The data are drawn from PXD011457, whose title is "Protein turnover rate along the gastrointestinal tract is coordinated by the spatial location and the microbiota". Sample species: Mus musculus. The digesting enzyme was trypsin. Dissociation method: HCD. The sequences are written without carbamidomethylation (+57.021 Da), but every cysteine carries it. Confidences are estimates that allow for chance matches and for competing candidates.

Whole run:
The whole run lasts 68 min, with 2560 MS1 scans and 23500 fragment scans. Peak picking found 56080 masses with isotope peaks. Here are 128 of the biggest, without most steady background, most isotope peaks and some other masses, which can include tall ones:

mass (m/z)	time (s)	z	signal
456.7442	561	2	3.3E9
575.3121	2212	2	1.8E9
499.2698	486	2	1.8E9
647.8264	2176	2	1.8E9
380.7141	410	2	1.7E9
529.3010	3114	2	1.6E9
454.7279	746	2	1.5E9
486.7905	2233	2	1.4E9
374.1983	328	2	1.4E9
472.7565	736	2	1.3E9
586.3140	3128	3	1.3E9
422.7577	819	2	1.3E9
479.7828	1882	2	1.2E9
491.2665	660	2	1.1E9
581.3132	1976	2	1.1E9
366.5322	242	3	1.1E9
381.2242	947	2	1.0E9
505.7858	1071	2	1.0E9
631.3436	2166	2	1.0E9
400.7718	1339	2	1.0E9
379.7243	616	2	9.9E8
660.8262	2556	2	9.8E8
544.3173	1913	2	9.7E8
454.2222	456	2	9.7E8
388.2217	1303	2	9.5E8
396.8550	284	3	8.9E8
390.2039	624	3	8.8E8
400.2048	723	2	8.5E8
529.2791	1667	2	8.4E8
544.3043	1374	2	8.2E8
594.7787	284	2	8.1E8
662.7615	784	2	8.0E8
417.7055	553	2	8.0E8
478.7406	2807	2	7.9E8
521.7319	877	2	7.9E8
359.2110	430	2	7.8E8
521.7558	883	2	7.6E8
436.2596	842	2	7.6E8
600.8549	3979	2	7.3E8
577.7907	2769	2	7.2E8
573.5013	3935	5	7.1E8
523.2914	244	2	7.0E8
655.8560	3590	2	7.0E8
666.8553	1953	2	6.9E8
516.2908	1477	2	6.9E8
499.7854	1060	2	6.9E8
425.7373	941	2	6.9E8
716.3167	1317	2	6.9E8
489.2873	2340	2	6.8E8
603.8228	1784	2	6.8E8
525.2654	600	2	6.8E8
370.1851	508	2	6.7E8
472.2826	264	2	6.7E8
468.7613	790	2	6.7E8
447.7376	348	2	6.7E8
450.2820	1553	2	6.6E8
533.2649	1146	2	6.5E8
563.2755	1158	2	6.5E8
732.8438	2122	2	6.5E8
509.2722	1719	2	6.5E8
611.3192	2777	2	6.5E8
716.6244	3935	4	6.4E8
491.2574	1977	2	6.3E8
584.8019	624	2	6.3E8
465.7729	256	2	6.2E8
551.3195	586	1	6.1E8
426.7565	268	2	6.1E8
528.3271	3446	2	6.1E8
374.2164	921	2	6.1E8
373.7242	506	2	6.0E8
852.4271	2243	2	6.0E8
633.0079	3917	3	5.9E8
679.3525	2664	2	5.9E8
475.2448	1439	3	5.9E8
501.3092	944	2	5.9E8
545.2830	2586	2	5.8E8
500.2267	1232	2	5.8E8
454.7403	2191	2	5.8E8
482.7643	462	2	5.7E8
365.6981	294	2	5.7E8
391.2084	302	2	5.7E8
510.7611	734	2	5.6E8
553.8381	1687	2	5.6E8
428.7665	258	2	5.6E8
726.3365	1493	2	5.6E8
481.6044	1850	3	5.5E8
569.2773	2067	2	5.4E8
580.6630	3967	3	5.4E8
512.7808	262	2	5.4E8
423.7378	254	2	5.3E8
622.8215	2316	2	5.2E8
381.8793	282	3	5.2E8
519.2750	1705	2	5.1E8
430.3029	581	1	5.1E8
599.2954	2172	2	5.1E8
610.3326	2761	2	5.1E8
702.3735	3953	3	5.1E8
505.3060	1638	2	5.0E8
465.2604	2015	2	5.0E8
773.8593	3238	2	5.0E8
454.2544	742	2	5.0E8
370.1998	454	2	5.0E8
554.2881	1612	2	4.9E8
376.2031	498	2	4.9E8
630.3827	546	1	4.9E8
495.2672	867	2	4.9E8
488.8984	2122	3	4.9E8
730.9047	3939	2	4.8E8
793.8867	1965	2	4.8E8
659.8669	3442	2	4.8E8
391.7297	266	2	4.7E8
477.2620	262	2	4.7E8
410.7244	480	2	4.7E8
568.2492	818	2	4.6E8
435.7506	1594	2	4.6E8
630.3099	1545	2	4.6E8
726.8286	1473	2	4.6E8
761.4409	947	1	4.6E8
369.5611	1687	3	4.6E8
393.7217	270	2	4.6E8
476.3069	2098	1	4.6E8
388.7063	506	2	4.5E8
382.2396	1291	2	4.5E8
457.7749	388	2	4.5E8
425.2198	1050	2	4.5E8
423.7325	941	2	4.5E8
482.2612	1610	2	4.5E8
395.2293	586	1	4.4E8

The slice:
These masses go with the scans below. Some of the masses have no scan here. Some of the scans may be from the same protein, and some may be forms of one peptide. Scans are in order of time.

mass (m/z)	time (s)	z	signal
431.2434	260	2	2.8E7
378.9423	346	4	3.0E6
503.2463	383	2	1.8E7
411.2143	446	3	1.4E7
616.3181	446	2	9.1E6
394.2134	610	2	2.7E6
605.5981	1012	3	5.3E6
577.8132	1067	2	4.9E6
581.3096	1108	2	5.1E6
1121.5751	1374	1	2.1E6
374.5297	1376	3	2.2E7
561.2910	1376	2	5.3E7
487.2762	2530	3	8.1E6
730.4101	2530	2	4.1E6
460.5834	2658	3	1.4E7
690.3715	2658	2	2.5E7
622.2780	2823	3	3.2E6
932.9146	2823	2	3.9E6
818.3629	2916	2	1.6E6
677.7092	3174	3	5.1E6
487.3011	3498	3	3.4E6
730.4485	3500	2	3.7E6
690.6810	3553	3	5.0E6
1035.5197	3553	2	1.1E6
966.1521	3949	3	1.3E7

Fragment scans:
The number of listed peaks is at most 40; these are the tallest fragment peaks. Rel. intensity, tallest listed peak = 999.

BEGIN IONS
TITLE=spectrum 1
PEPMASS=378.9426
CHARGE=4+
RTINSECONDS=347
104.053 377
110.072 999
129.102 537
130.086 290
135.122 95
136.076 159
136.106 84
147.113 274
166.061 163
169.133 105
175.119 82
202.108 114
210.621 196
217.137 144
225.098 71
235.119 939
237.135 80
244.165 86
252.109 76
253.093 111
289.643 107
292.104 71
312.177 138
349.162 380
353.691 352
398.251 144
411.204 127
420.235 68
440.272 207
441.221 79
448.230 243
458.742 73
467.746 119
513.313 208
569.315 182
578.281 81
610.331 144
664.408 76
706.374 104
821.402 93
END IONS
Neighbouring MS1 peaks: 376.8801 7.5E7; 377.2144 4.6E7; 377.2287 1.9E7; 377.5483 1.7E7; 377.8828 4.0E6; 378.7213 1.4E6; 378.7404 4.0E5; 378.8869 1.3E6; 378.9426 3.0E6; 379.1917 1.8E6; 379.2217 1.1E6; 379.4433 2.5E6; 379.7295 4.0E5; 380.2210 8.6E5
Possible identities:
1) PHNVMIDHEHRK [99%]
From: Casein kinase II subunit alpha (Csnk2a1, Q60737)
Matched peaks: {"M immonium": 104.053, "H immonium": 110.072, "y1-18": 129.102, "y1-17": 130.086, "y1": 147.113, "int(DH-28)": 225.098, "b2": 235.119, "int(HN)": 252.109, "int(DH)": 253.093, "b3": 349.162, "y5(2+)": 353.691, "y6(2+)": 411.204, "a4": 420.235, "y3": 440.272, "b4": 448.230, "y7-18(2+)": 458.742, "y7(2+)": 467.746, "y4": 569.315, "y5": 706.374, "y6": 821.402}

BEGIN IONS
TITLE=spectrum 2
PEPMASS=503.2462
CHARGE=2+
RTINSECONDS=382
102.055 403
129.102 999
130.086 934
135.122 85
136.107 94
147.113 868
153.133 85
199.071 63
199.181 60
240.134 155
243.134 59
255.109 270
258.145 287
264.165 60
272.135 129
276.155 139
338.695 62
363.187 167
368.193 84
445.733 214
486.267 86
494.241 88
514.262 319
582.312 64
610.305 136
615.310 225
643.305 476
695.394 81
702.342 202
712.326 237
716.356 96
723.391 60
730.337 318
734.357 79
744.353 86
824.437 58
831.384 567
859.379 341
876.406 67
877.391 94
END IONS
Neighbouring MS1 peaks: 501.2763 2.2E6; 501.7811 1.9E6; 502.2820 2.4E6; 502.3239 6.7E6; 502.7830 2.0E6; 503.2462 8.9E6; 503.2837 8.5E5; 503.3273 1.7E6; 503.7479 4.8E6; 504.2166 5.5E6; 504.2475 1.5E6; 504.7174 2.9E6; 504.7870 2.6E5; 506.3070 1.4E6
Possible identities:
1) DRLEESEK [99%]
From: Kinesin family member 13B (Kif13b, A0A286YCV9)
Matched peaks: {"E immonium": 102.055, "y1-18": 129.102, "y1-17": 130.086, "y1": 147.113, "int(LE)": 243.134, "b2-17": 255.109, "y2-18": 258.145, "b2": 272.135, "y2": 276.155, "y3": 363.187, "b3-17": 368.193, "y7(2+)": 445.733, "a4": 486.267, "prec-18(2+)": 494.241, "b4": 514.262, "a5": 615.310, "b5": 643.305, "a6": 702.342, "b6-18": 712.326, "b6": 730.337, "y6": 734.357, "a7": 831.384, "b7": 859.379}

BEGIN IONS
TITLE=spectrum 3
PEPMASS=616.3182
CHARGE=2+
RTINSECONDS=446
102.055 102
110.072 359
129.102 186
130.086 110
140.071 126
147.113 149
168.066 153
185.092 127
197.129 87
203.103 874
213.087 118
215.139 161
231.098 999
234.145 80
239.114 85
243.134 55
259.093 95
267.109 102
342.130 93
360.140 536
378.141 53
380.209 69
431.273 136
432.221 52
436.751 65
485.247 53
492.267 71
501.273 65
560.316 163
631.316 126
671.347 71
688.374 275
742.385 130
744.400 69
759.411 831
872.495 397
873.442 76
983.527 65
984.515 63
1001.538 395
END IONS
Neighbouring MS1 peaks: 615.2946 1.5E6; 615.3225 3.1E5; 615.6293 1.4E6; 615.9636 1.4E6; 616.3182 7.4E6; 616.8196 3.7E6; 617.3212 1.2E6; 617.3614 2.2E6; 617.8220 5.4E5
Possible identities:
1) TEEIAQERQK [99%]
From: Kinesin family member 13B (Kif13b, A0A286YCV9)
Matched peaks: {"E immonium": 102.055, "y1-18": 129.102, "y1-17": 130.086, "y1": 147.113, "a2": 203.103, "b2-18": 213.087, "int(EI-28)": 215.139, "b2": 231.098, "int(EI)": 243.134, "int(EE)": 259.093, "b3-18": 342.130, "b3": 360.140, "y6(2+)": 380.209, "y3": 431.273, "y7(2+)": 436.751, "int(AQER)": 485.247, "y8-18(2+)": 492.267, "y8(2+)": 501.273, "y4": 560.316, "y5-17": 671.347, "y5": 688.374, "y6-17": 742.385, "y6": 759.411, "y7": 872.495, "y8-18": 983.527, "y8-17": 984.515, "y8": 1001.538}

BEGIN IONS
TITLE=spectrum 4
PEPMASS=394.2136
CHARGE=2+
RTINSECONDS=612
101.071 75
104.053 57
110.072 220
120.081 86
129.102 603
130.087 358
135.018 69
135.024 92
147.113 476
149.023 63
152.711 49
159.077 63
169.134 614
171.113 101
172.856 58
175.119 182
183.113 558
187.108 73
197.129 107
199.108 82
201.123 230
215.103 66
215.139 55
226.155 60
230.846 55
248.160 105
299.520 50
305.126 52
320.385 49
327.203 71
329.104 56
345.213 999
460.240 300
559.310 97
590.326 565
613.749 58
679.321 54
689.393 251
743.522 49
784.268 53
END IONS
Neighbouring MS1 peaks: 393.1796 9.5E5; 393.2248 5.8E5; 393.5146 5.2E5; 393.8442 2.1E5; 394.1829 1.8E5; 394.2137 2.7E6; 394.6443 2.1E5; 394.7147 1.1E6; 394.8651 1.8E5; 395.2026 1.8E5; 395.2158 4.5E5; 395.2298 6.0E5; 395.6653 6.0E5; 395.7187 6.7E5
Possible identities:
1) EVVDPTK [95%]
From: Alpha-2-HS-glycoprotein (AHSG, P12763, Bos taurus), a common contaminant
Matched peaks: {"y1-18": 129.102, "y1-17": 130.087, "y1": 147.113, "a2": 201.123, "y2": 248.160, "y3-18": 327.203, "y3": 345.213, "y4": 460.240, "y5": 559.310}

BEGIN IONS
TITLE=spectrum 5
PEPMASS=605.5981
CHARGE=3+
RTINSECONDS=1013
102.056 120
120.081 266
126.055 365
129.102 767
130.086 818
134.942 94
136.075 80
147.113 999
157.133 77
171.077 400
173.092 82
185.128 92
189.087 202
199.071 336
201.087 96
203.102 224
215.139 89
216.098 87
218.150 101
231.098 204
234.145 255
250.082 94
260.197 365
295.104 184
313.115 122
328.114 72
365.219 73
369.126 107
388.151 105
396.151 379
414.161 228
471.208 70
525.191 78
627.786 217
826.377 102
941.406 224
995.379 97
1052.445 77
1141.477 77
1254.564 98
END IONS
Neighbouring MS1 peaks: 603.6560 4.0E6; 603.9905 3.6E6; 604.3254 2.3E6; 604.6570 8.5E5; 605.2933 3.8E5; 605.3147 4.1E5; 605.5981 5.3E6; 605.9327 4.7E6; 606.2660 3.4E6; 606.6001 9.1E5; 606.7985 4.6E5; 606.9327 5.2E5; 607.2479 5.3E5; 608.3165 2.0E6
Possible identities: no confident match

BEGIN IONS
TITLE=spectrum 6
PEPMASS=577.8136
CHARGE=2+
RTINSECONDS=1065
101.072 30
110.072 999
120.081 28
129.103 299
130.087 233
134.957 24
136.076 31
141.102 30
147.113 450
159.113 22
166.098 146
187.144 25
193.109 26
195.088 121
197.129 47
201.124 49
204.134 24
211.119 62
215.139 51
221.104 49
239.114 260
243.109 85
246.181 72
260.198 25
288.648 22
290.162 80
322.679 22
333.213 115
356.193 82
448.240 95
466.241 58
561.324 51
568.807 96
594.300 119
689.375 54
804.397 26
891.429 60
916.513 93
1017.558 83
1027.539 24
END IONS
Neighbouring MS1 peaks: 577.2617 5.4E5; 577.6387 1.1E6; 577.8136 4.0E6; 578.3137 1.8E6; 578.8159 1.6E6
Possible identities:
1) HTLNQIDSVK [99%]
From: Alpha-2-HS-glycoprotein (AHSG, P12763, Bos taurus), a common contaminant
Matched peaks: {"Q immonium": 101.072, "H immonium": 110.072, "y1-18": 129.103, "y1-17": 130.087, "y1": 147.113, "int(TL-28)": 187.144, "int(TL-18)": 197.129, "a2": 211.119, "int(TL)": 215.139, "b2-18": 221.104, "b2": 239.114, "int(NQ)": 243.109, "y2": 246.181, "b5-18(2+)": 288.648, "y3": 333.213, "int(LNQ)": 356.193, "y4": 448.240, "b4": 466.241, "y5": 561.324, "prec-18(2+)": 568.807, "b5": 594.300, "b7-18": 804.397, "b8-18": 891.429, "y8": 916.513, "y9": 1017.558}

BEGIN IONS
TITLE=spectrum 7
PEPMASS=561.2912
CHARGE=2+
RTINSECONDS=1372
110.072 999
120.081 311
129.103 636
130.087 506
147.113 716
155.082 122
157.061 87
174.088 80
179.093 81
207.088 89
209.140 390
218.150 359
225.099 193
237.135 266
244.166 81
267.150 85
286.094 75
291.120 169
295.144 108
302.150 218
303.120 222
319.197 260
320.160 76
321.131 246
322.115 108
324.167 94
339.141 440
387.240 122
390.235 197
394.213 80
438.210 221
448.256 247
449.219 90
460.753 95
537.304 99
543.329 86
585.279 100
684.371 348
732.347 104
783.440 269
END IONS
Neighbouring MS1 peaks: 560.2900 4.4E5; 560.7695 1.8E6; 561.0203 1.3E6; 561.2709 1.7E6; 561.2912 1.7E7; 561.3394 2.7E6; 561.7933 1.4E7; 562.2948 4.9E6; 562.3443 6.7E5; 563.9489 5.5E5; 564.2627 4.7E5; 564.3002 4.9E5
Possible identities:
1) NSHVFFATAK [99%]
From: Cadherin-17 (Cdh17, Q9R100)
Matched peaks: {"H immonium": 110.072, "F immonium": 120.081, "y1-18": 129.103, "y1-17": 130.087, "y1": 147.113, "a2": 174.088, "int(SH-18)": 207.088, "int(HV-28)": 209.140, "y2": 218.150, "int(SH)": 225.099, "int(HV)": 237.135, "int(FF-28)": 267.150, "int(FF)": 295.144, "int(FAT-18)": 302.150, "y3": 319.197, "int(FAT)": 320.160, "b3-18": 321.131, "b3-17": 322.115, "int(SHV)": 324.167, "b3": 339.141, "y4": 390.235, "int(VFF)": 394.213, "b4": 438.210, "y8(2+)": 460.753, "y5": 537.304, "b5": 585.279, "y6": 684.371, "b6": 732.347, "y7": 783.440}

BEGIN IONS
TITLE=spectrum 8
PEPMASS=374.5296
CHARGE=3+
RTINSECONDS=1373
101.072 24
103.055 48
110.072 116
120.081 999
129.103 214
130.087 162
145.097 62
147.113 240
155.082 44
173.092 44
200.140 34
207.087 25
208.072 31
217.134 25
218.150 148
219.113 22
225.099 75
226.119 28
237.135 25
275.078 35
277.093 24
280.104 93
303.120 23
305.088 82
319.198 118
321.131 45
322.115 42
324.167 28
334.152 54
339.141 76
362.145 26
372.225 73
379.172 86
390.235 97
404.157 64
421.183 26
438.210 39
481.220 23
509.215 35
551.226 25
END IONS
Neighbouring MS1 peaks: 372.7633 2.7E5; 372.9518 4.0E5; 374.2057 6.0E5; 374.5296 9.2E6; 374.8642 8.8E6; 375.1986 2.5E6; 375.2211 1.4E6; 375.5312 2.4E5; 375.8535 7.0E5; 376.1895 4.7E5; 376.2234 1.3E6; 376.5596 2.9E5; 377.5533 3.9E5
The same neutral mass as scan 7, in a different charge state and at about the same time. The peaks in common include that scan's b3, b4, y1, y2, y3 and y4.
Possible identities:
1) NSHVFFATAK [99%]
From: Cadherin-17 (Cdh17, Q9R100)
Matched peaks: {"H immonium": 110.072, "F immonium": 120.081, "y1-18": 129.103, "y1-17": 130.087, "int(AT-28)": 145.097, "y1": 147.113, "int(AT-18)": 155.082, "int(AT)": 173.092, "y2-18": 200.140, "int(SH-18)": 207.087, "y2": 218.150, "int(FA)": 219.113, "int(SH)": 225.099, "int(HV)": 237.135, "y3": 319.198, "b3-18": 321.131, "b3-17": 322.115, "int(SHV)": 324.167, "b3": 339.141, "y4-18": 372.225, "y4": 390.235, "b4-17": 421.183, "b4": 438.210}

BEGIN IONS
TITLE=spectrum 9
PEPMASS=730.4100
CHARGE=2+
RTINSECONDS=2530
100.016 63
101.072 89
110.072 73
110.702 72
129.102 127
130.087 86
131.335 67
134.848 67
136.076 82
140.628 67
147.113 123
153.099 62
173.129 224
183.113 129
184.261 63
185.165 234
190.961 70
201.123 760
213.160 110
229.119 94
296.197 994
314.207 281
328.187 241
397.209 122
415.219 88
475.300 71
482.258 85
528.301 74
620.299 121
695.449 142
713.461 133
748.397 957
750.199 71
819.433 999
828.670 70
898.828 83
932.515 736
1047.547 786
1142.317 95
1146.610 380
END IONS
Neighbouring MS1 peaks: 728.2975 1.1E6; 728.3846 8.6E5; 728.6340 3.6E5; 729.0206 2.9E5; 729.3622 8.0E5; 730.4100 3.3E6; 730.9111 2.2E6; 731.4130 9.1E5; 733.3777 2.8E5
Possible identities:
1) LSLVDLAGSERATK [99%]
From: Kinesin family member 13B (Kif13b, A0A286YCV9)
Matched peaks: {"y1-18": 129.102, "y1-17": 130.087, "y1": 147.113, "a2": 173.129, "b2-18": 183.113, "int(LV-28)": 185.165, "b2": 201.123, "int(LV)": 213.160, "int(DL)": 229.119, "b3-18": 296.197, "b3": 314.207, "int(LVD)": 328.187, "int(SLVD)": 415.219, "y4": 475.300, "b5": 528.301, "y7": 748.397, "y8": 819.433, "y9": 932.515, "y10": 1047.547, "y11": 1146.610}

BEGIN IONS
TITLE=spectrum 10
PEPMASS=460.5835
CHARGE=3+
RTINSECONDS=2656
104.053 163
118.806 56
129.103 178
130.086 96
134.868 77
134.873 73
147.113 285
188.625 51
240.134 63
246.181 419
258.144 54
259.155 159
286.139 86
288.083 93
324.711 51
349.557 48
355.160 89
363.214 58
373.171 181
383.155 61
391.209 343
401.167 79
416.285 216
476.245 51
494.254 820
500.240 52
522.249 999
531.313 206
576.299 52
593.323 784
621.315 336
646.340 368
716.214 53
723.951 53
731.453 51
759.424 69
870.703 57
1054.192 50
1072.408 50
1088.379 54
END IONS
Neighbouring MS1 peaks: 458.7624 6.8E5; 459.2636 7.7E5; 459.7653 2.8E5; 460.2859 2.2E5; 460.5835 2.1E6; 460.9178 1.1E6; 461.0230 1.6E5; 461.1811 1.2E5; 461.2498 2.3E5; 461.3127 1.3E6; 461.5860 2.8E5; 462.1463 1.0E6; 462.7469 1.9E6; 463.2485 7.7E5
Possible identities:
1) RFSMVIDN(+0.98)GIVK [99%]
From: Peroxiredoxin-5, mitochondrial (Prdx5, P99029)
Matched peaks: {"M immonium": 104.053, "y1-18": 129.103, "y1-17": 130.086, "y1": 147.113, "y2": 246.181, "int(N(+0.98)GI)": 286.139, "int(DN(+0.98)G)": 288.083, "a3": 363.214, "b3": 391.209, "int(IDN(+0.98)G)": 401.167, "y4": 416.285, "a4": 494.254, "b4": 522.249, "y5": 531.313, "a5": 593.323, "b5": 621.315, "y6": 646.340, "y7": 759.424}

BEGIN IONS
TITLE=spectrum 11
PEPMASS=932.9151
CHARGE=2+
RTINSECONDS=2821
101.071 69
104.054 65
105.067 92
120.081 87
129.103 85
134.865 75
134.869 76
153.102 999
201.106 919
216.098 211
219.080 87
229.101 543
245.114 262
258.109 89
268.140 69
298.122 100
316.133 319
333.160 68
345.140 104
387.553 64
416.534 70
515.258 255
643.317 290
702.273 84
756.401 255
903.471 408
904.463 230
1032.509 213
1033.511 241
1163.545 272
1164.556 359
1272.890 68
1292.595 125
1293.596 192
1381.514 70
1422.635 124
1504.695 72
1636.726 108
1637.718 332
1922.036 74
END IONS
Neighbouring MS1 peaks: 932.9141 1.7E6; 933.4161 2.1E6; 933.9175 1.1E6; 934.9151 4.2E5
Possible identities:
1) PMSQEEMEFIQRGGPE [99%]
From: Alpha-ketoglutarate dehydrogenase component 4 (Kgd4, Q9CQX8)
Matched peaks: {"Q immonium": 101.071, "M immonium": 104.054, "F immonium": 120.081, "a2": 201.106, "int(SQ)": 216.098, "int(MS)": 219.080, "b2": 229.101, "y2": 245.114, "int(QE)": 258.109, "b3-18": 298.122, "b3": 316.133, "int(SQE)": 345.140, "y5": 515.258, "y6": 643.317, "b6": 702.273, "y7": 756.401, "y8": 903.471, "y9": 1032.509, "y9+i": 1033.511, "y10": 1163.545, "y10+i": 1164.556, "y11": 1292.595, "y11+i": 1293.596, "y14": 1636.726}

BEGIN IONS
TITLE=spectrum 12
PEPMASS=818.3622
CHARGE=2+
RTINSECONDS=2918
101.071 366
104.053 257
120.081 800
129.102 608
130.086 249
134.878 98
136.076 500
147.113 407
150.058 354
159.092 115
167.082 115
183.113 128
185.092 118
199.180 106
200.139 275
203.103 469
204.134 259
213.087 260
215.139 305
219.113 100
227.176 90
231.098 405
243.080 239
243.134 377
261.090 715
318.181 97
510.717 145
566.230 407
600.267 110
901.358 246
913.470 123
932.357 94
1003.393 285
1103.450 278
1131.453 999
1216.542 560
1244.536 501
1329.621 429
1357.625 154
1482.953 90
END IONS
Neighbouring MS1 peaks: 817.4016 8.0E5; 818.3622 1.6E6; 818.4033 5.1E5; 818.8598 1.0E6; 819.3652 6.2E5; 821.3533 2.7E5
Possible identities:
1) TEDDADREAQLLEM [99%]
From: Kinesin family member 13B (Kif13b, A0A286YCV9)
Matched peaks: {"Q immonium": 101.071, "M immonium": 104.053, "y1": 150.058, "int(LL-28)": 199.180, "a2": 203.103, "b2-18": 213.087, "int(LE-28)": 215.139, "int(LL)": 227.176, "b2": 231.098, "int(LE)": 243.134, "y2-18": 261.090, "b10(2+)": 566.230, "b8": 932.357, "b9": 1003.393, "b10": 1131.453, "a11": 1216.542, "b11": 1244.536, "a12": 1329.621, "b12": 1357.625}

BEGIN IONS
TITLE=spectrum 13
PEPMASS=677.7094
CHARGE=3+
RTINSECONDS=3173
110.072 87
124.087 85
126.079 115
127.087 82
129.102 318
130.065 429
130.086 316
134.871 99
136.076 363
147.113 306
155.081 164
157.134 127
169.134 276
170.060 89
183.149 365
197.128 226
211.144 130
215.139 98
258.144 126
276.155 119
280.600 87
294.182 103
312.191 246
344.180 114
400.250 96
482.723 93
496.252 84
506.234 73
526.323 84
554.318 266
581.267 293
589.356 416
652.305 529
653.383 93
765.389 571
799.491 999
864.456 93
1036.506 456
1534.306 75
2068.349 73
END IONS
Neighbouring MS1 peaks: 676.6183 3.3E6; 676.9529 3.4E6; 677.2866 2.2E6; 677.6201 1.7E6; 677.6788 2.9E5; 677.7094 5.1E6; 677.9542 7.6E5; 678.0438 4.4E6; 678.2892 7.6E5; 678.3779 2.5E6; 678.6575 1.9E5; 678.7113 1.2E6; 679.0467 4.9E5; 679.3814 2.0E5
Possible identities:
1) ALDSHGAIVDGPVPITIEVK [85%]
From: Cadherin-17 (Cdh17, Q9R100)
Matched peaks: {"H immonium": 110.072, "int(GP-28)": 127.087, "y1-18": 129.102, "y1-17": 130.086, "y1": 147.113, "int(GP)": 155.081, "a2": 157.134, "int(PV-28)": 169.134, "int(PI-28)": 183.149, "int(PV)": 197.128, "int(PI)": 211.144, "int(IT)": 215.139, "int(PVP)": 294.182, "int(PIT)": 312.191, "int(TIE)": 344.180, "y7(2+)": 400.250, "b5-18": 506.234, "int(PITIE)": 554.318, "b6": 581.267, "y5": 589.356, "b7": 652.305, "int(PITIEV)": 653.383, "b8": 765.389, "y7": 799.491, "b9": 864.456, "b11": 1036.506}

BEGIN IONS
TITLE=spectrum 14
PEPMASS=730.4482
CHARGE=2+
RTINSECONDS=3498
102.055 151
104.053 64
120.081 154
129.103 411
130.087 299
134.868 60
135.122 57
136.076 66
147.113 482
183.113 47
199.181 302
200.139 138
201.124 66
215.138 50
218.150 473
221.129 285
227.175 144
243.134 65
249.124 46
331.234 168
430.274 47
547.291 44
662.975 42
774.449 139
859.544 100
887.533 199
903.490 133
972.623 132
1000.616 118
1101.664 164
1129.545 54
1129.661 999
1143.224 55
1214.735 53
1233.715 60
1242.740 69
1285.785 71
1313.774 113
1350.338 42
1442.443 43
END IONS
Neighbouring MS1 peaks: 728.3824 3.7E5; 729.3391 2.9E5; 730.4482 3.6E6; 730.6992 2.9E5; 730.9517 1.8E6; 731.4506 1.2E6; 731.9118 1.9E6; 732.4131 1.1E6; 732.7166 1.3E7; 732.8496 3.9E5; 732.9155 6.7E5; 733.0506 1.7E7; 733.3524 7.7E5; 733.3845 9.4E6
Possible identities:
1) ILVERYLIEIAK [99%]
From: IST1 homolog (Ist1, Q9CX00)
Matched peaks: {"E immonium": 102.055, "y1-18": 129.103, "y1-17": 130.087, "Y immonium": 136.076, "y1": 147.113, "a2": 199.181, "y2-18": 200.139, "y2-17": 201.124, "int(IE-28)": 215.138, "y2": 218.150, "b2": 227.175, "int(IE)": 243.134, "y3": 331.234, "b6": 774.449, "a7": 859.544, "b7": 887.533, "a8": 972.623, "b8": 1000.616, "a9": 1101.664, "b9": 1129.661, "y10": 1233.715, "b10": 1242.740, "a11": 1285.785, "b11": 1313.774}

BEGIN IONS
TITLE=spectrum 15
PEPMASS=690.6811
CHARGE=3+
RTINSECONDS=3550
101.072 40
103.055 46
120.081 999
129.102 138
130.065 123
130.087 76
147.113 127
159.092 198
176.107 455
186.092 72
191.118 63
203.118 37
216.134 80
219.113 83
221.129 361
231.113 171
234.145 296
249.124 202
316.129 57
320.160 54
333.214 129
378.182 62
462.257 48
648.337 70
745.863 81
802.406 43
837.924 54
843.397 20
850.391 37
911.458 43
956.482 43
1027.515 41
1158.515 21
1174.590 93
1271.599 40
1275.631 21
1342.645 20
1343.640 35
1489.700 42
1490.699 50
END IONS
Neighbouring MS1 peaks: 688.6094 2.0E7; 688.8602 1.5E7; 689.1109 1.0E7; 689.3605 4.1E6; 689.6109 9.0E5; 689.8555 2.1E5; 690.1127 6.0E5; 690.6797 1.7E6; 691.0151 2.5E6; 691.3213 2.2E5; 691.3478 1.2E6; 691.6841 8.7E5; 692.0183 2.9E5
Possible identities:
1) FTFALGREGLQSDWEVSK [99%]
From: Cadherin-17 (Cdh17, Q9R100)
Matched peaks: {"Q immonium": 101.072, "F immonium": 120.081, "y1-18": 129.102, "y1-17": 130.087, "y1": 147.113, "W immonium": 159.092, "int(FA-28)": 191.118, "y2-18": 216.134, "int(FA)": 219.113, "a2": 221.129, "b2-18": 231.113, "y2": 234.145, "b2": 249.124, "int(WE)": 316.129, "int(TFA)": 320.160, "y3": 333.214, "b3-18": 378.182, "y4": 462.257, "y5": 648.337, "y13(2+)": 745.863, "y14(2+)": 802.406, "y15(2+)": 837.924, "y7": 850.391, "y16(2+)": 911.458}

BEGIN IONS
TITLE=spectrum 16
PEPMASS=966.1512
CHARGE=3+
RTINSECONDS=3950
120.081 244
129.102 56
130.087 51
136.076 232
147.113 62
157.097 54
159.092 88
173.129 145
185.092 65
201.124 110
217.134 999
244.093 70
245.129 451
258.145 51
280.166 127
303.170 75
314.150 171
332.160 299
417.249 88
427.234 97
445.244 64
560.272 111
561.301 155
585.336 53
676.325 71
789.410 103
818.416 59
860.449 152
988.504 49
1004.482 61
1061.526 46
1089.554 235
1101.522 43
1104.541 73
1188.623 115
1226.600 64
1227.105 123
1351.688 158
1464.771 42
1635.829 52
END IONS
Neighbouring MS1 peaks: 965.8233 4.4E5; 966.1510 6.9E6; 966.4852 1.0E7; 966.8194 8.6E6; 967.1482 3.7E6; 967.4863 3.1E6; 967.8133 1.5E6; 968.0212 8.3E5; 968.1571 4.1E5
Possible identities:
1) LSPFPFSIDQEGNIYVTQALDREEK [99%]
From: Cadherin-17 (Cdh17, Q9R100)
Matched peaks: {"F immonium": 120.081, "y1-18": 129.102, "y1-17": 130.087, "Y immonium": 136.076, "y1": 147.113, "int(SP-28)": 157.097, "a2": 173.129, "int(SP)": 185.092, "b2": 201.124, "int(PF-28)": 217.134, "int(DQ)": 244.093, "int(PF)": 245.129, "y2-18": 258.145, "b3-18": 280.166, "int(SPF-18)": 314.150, "int(SPF)": 332.160, "a4": 417.249, "b4-18": 427.234, "b4": 445.244, "int(PFSID)": 560.272, "y4": 561.301, "y5": 676.325, "y6": 789.410, "y14(2+)": 818.416, "y7": 860.449, "y8": 988.504, "y17(2+)": 1004.482, "y9": 1089.554, "y19(2+)": 1104.541, "y10": 1188.623, "y21(2+)": 1226.600, "y21(2+)+i": 1227.105, "y11": 1351.688, "y12": 1464.771, "y14": 1635.829}

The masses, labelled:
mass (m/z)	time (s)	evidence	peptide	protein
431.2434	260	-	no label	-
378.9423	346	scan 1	PHNVMIDHEHRK	Csnk2a1
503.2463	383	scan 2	DRLEESEK	Kif13b
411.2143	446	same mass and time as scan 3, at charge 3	TEEIAQERQK	Kif13b
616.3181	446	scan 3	TEEIAQERQK	Kif13b
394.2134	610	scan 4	EVVDPTK	AHSG of Bos taurus, a contaminant
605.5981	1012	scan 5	no label	-
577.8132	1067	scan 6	HTLNQIDSVK	AHSG of Bos taurus, a contaminant
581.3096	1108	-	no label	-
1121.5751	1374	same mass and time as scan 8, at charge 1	NSHVFFATAK	Cdh17
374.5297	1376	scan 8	NSHVFFATAK	Cdh17
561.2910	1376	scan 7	NSHVFFATAK	Cdh17
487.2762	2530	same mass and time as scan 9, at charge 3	LSLVDLAGSERATK	Kif13b
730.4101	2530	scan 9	LSLVDLAGSERATK	Kif13b
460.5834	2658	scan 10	RFSMVIDN(+0.98)GIVK	Prdx5
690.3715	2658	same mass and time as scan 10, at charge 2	RFSMVIDN(+0.98)GIVK	Prdx5
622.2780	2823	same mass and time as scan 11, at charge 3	PMSQEEMEFIQRGGPE	Kgd4
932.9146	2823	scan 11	PMSQEEMEFIQRGGPE	Kgd4
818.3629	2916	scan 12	TEDDADREAQLLEM	Kif13b
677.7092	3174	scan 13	ALDSHGAIVDGPVPITIEVK	Cdh17
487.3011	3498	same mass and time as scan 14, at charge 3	ILVERYLIEIAK	Ist1
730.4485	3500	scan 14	ILVERYLIEIAK	Ist1
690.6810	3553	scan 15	FTFALGREGLQSDWEVSK	Cdh17
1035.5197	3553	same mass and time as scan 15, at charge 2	FTFALGREGLQSDWEVSK	Cdh17
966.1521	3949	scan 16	LSPFPFSIDQEGNIYVTQALDREEK	Cdh17

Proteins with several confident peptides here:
- Scans 2, 3, 9 and 12: 4 peptides of Kinesin family member 13B (Kif13b, A0A286YCV9). These scans cover residues 249-262, 395-402, 418-427 and 1120-1133 of its 1847 residues.
- Scans 4 and 6: 2 peptides of Alpha-2-HS-glycoprotein (AHSG, P12763, Bos taurus), a common contaminant. These scans cover residues 58-67 and 212-218 of its 359 residues.
- Scans 7, 8, 13, 15 and 16: 4 peptides of Cadherin-17 (Cdh17, Q9R100). These scans cover residues 97-116, 278-312 and 702-719 of its 827 residues.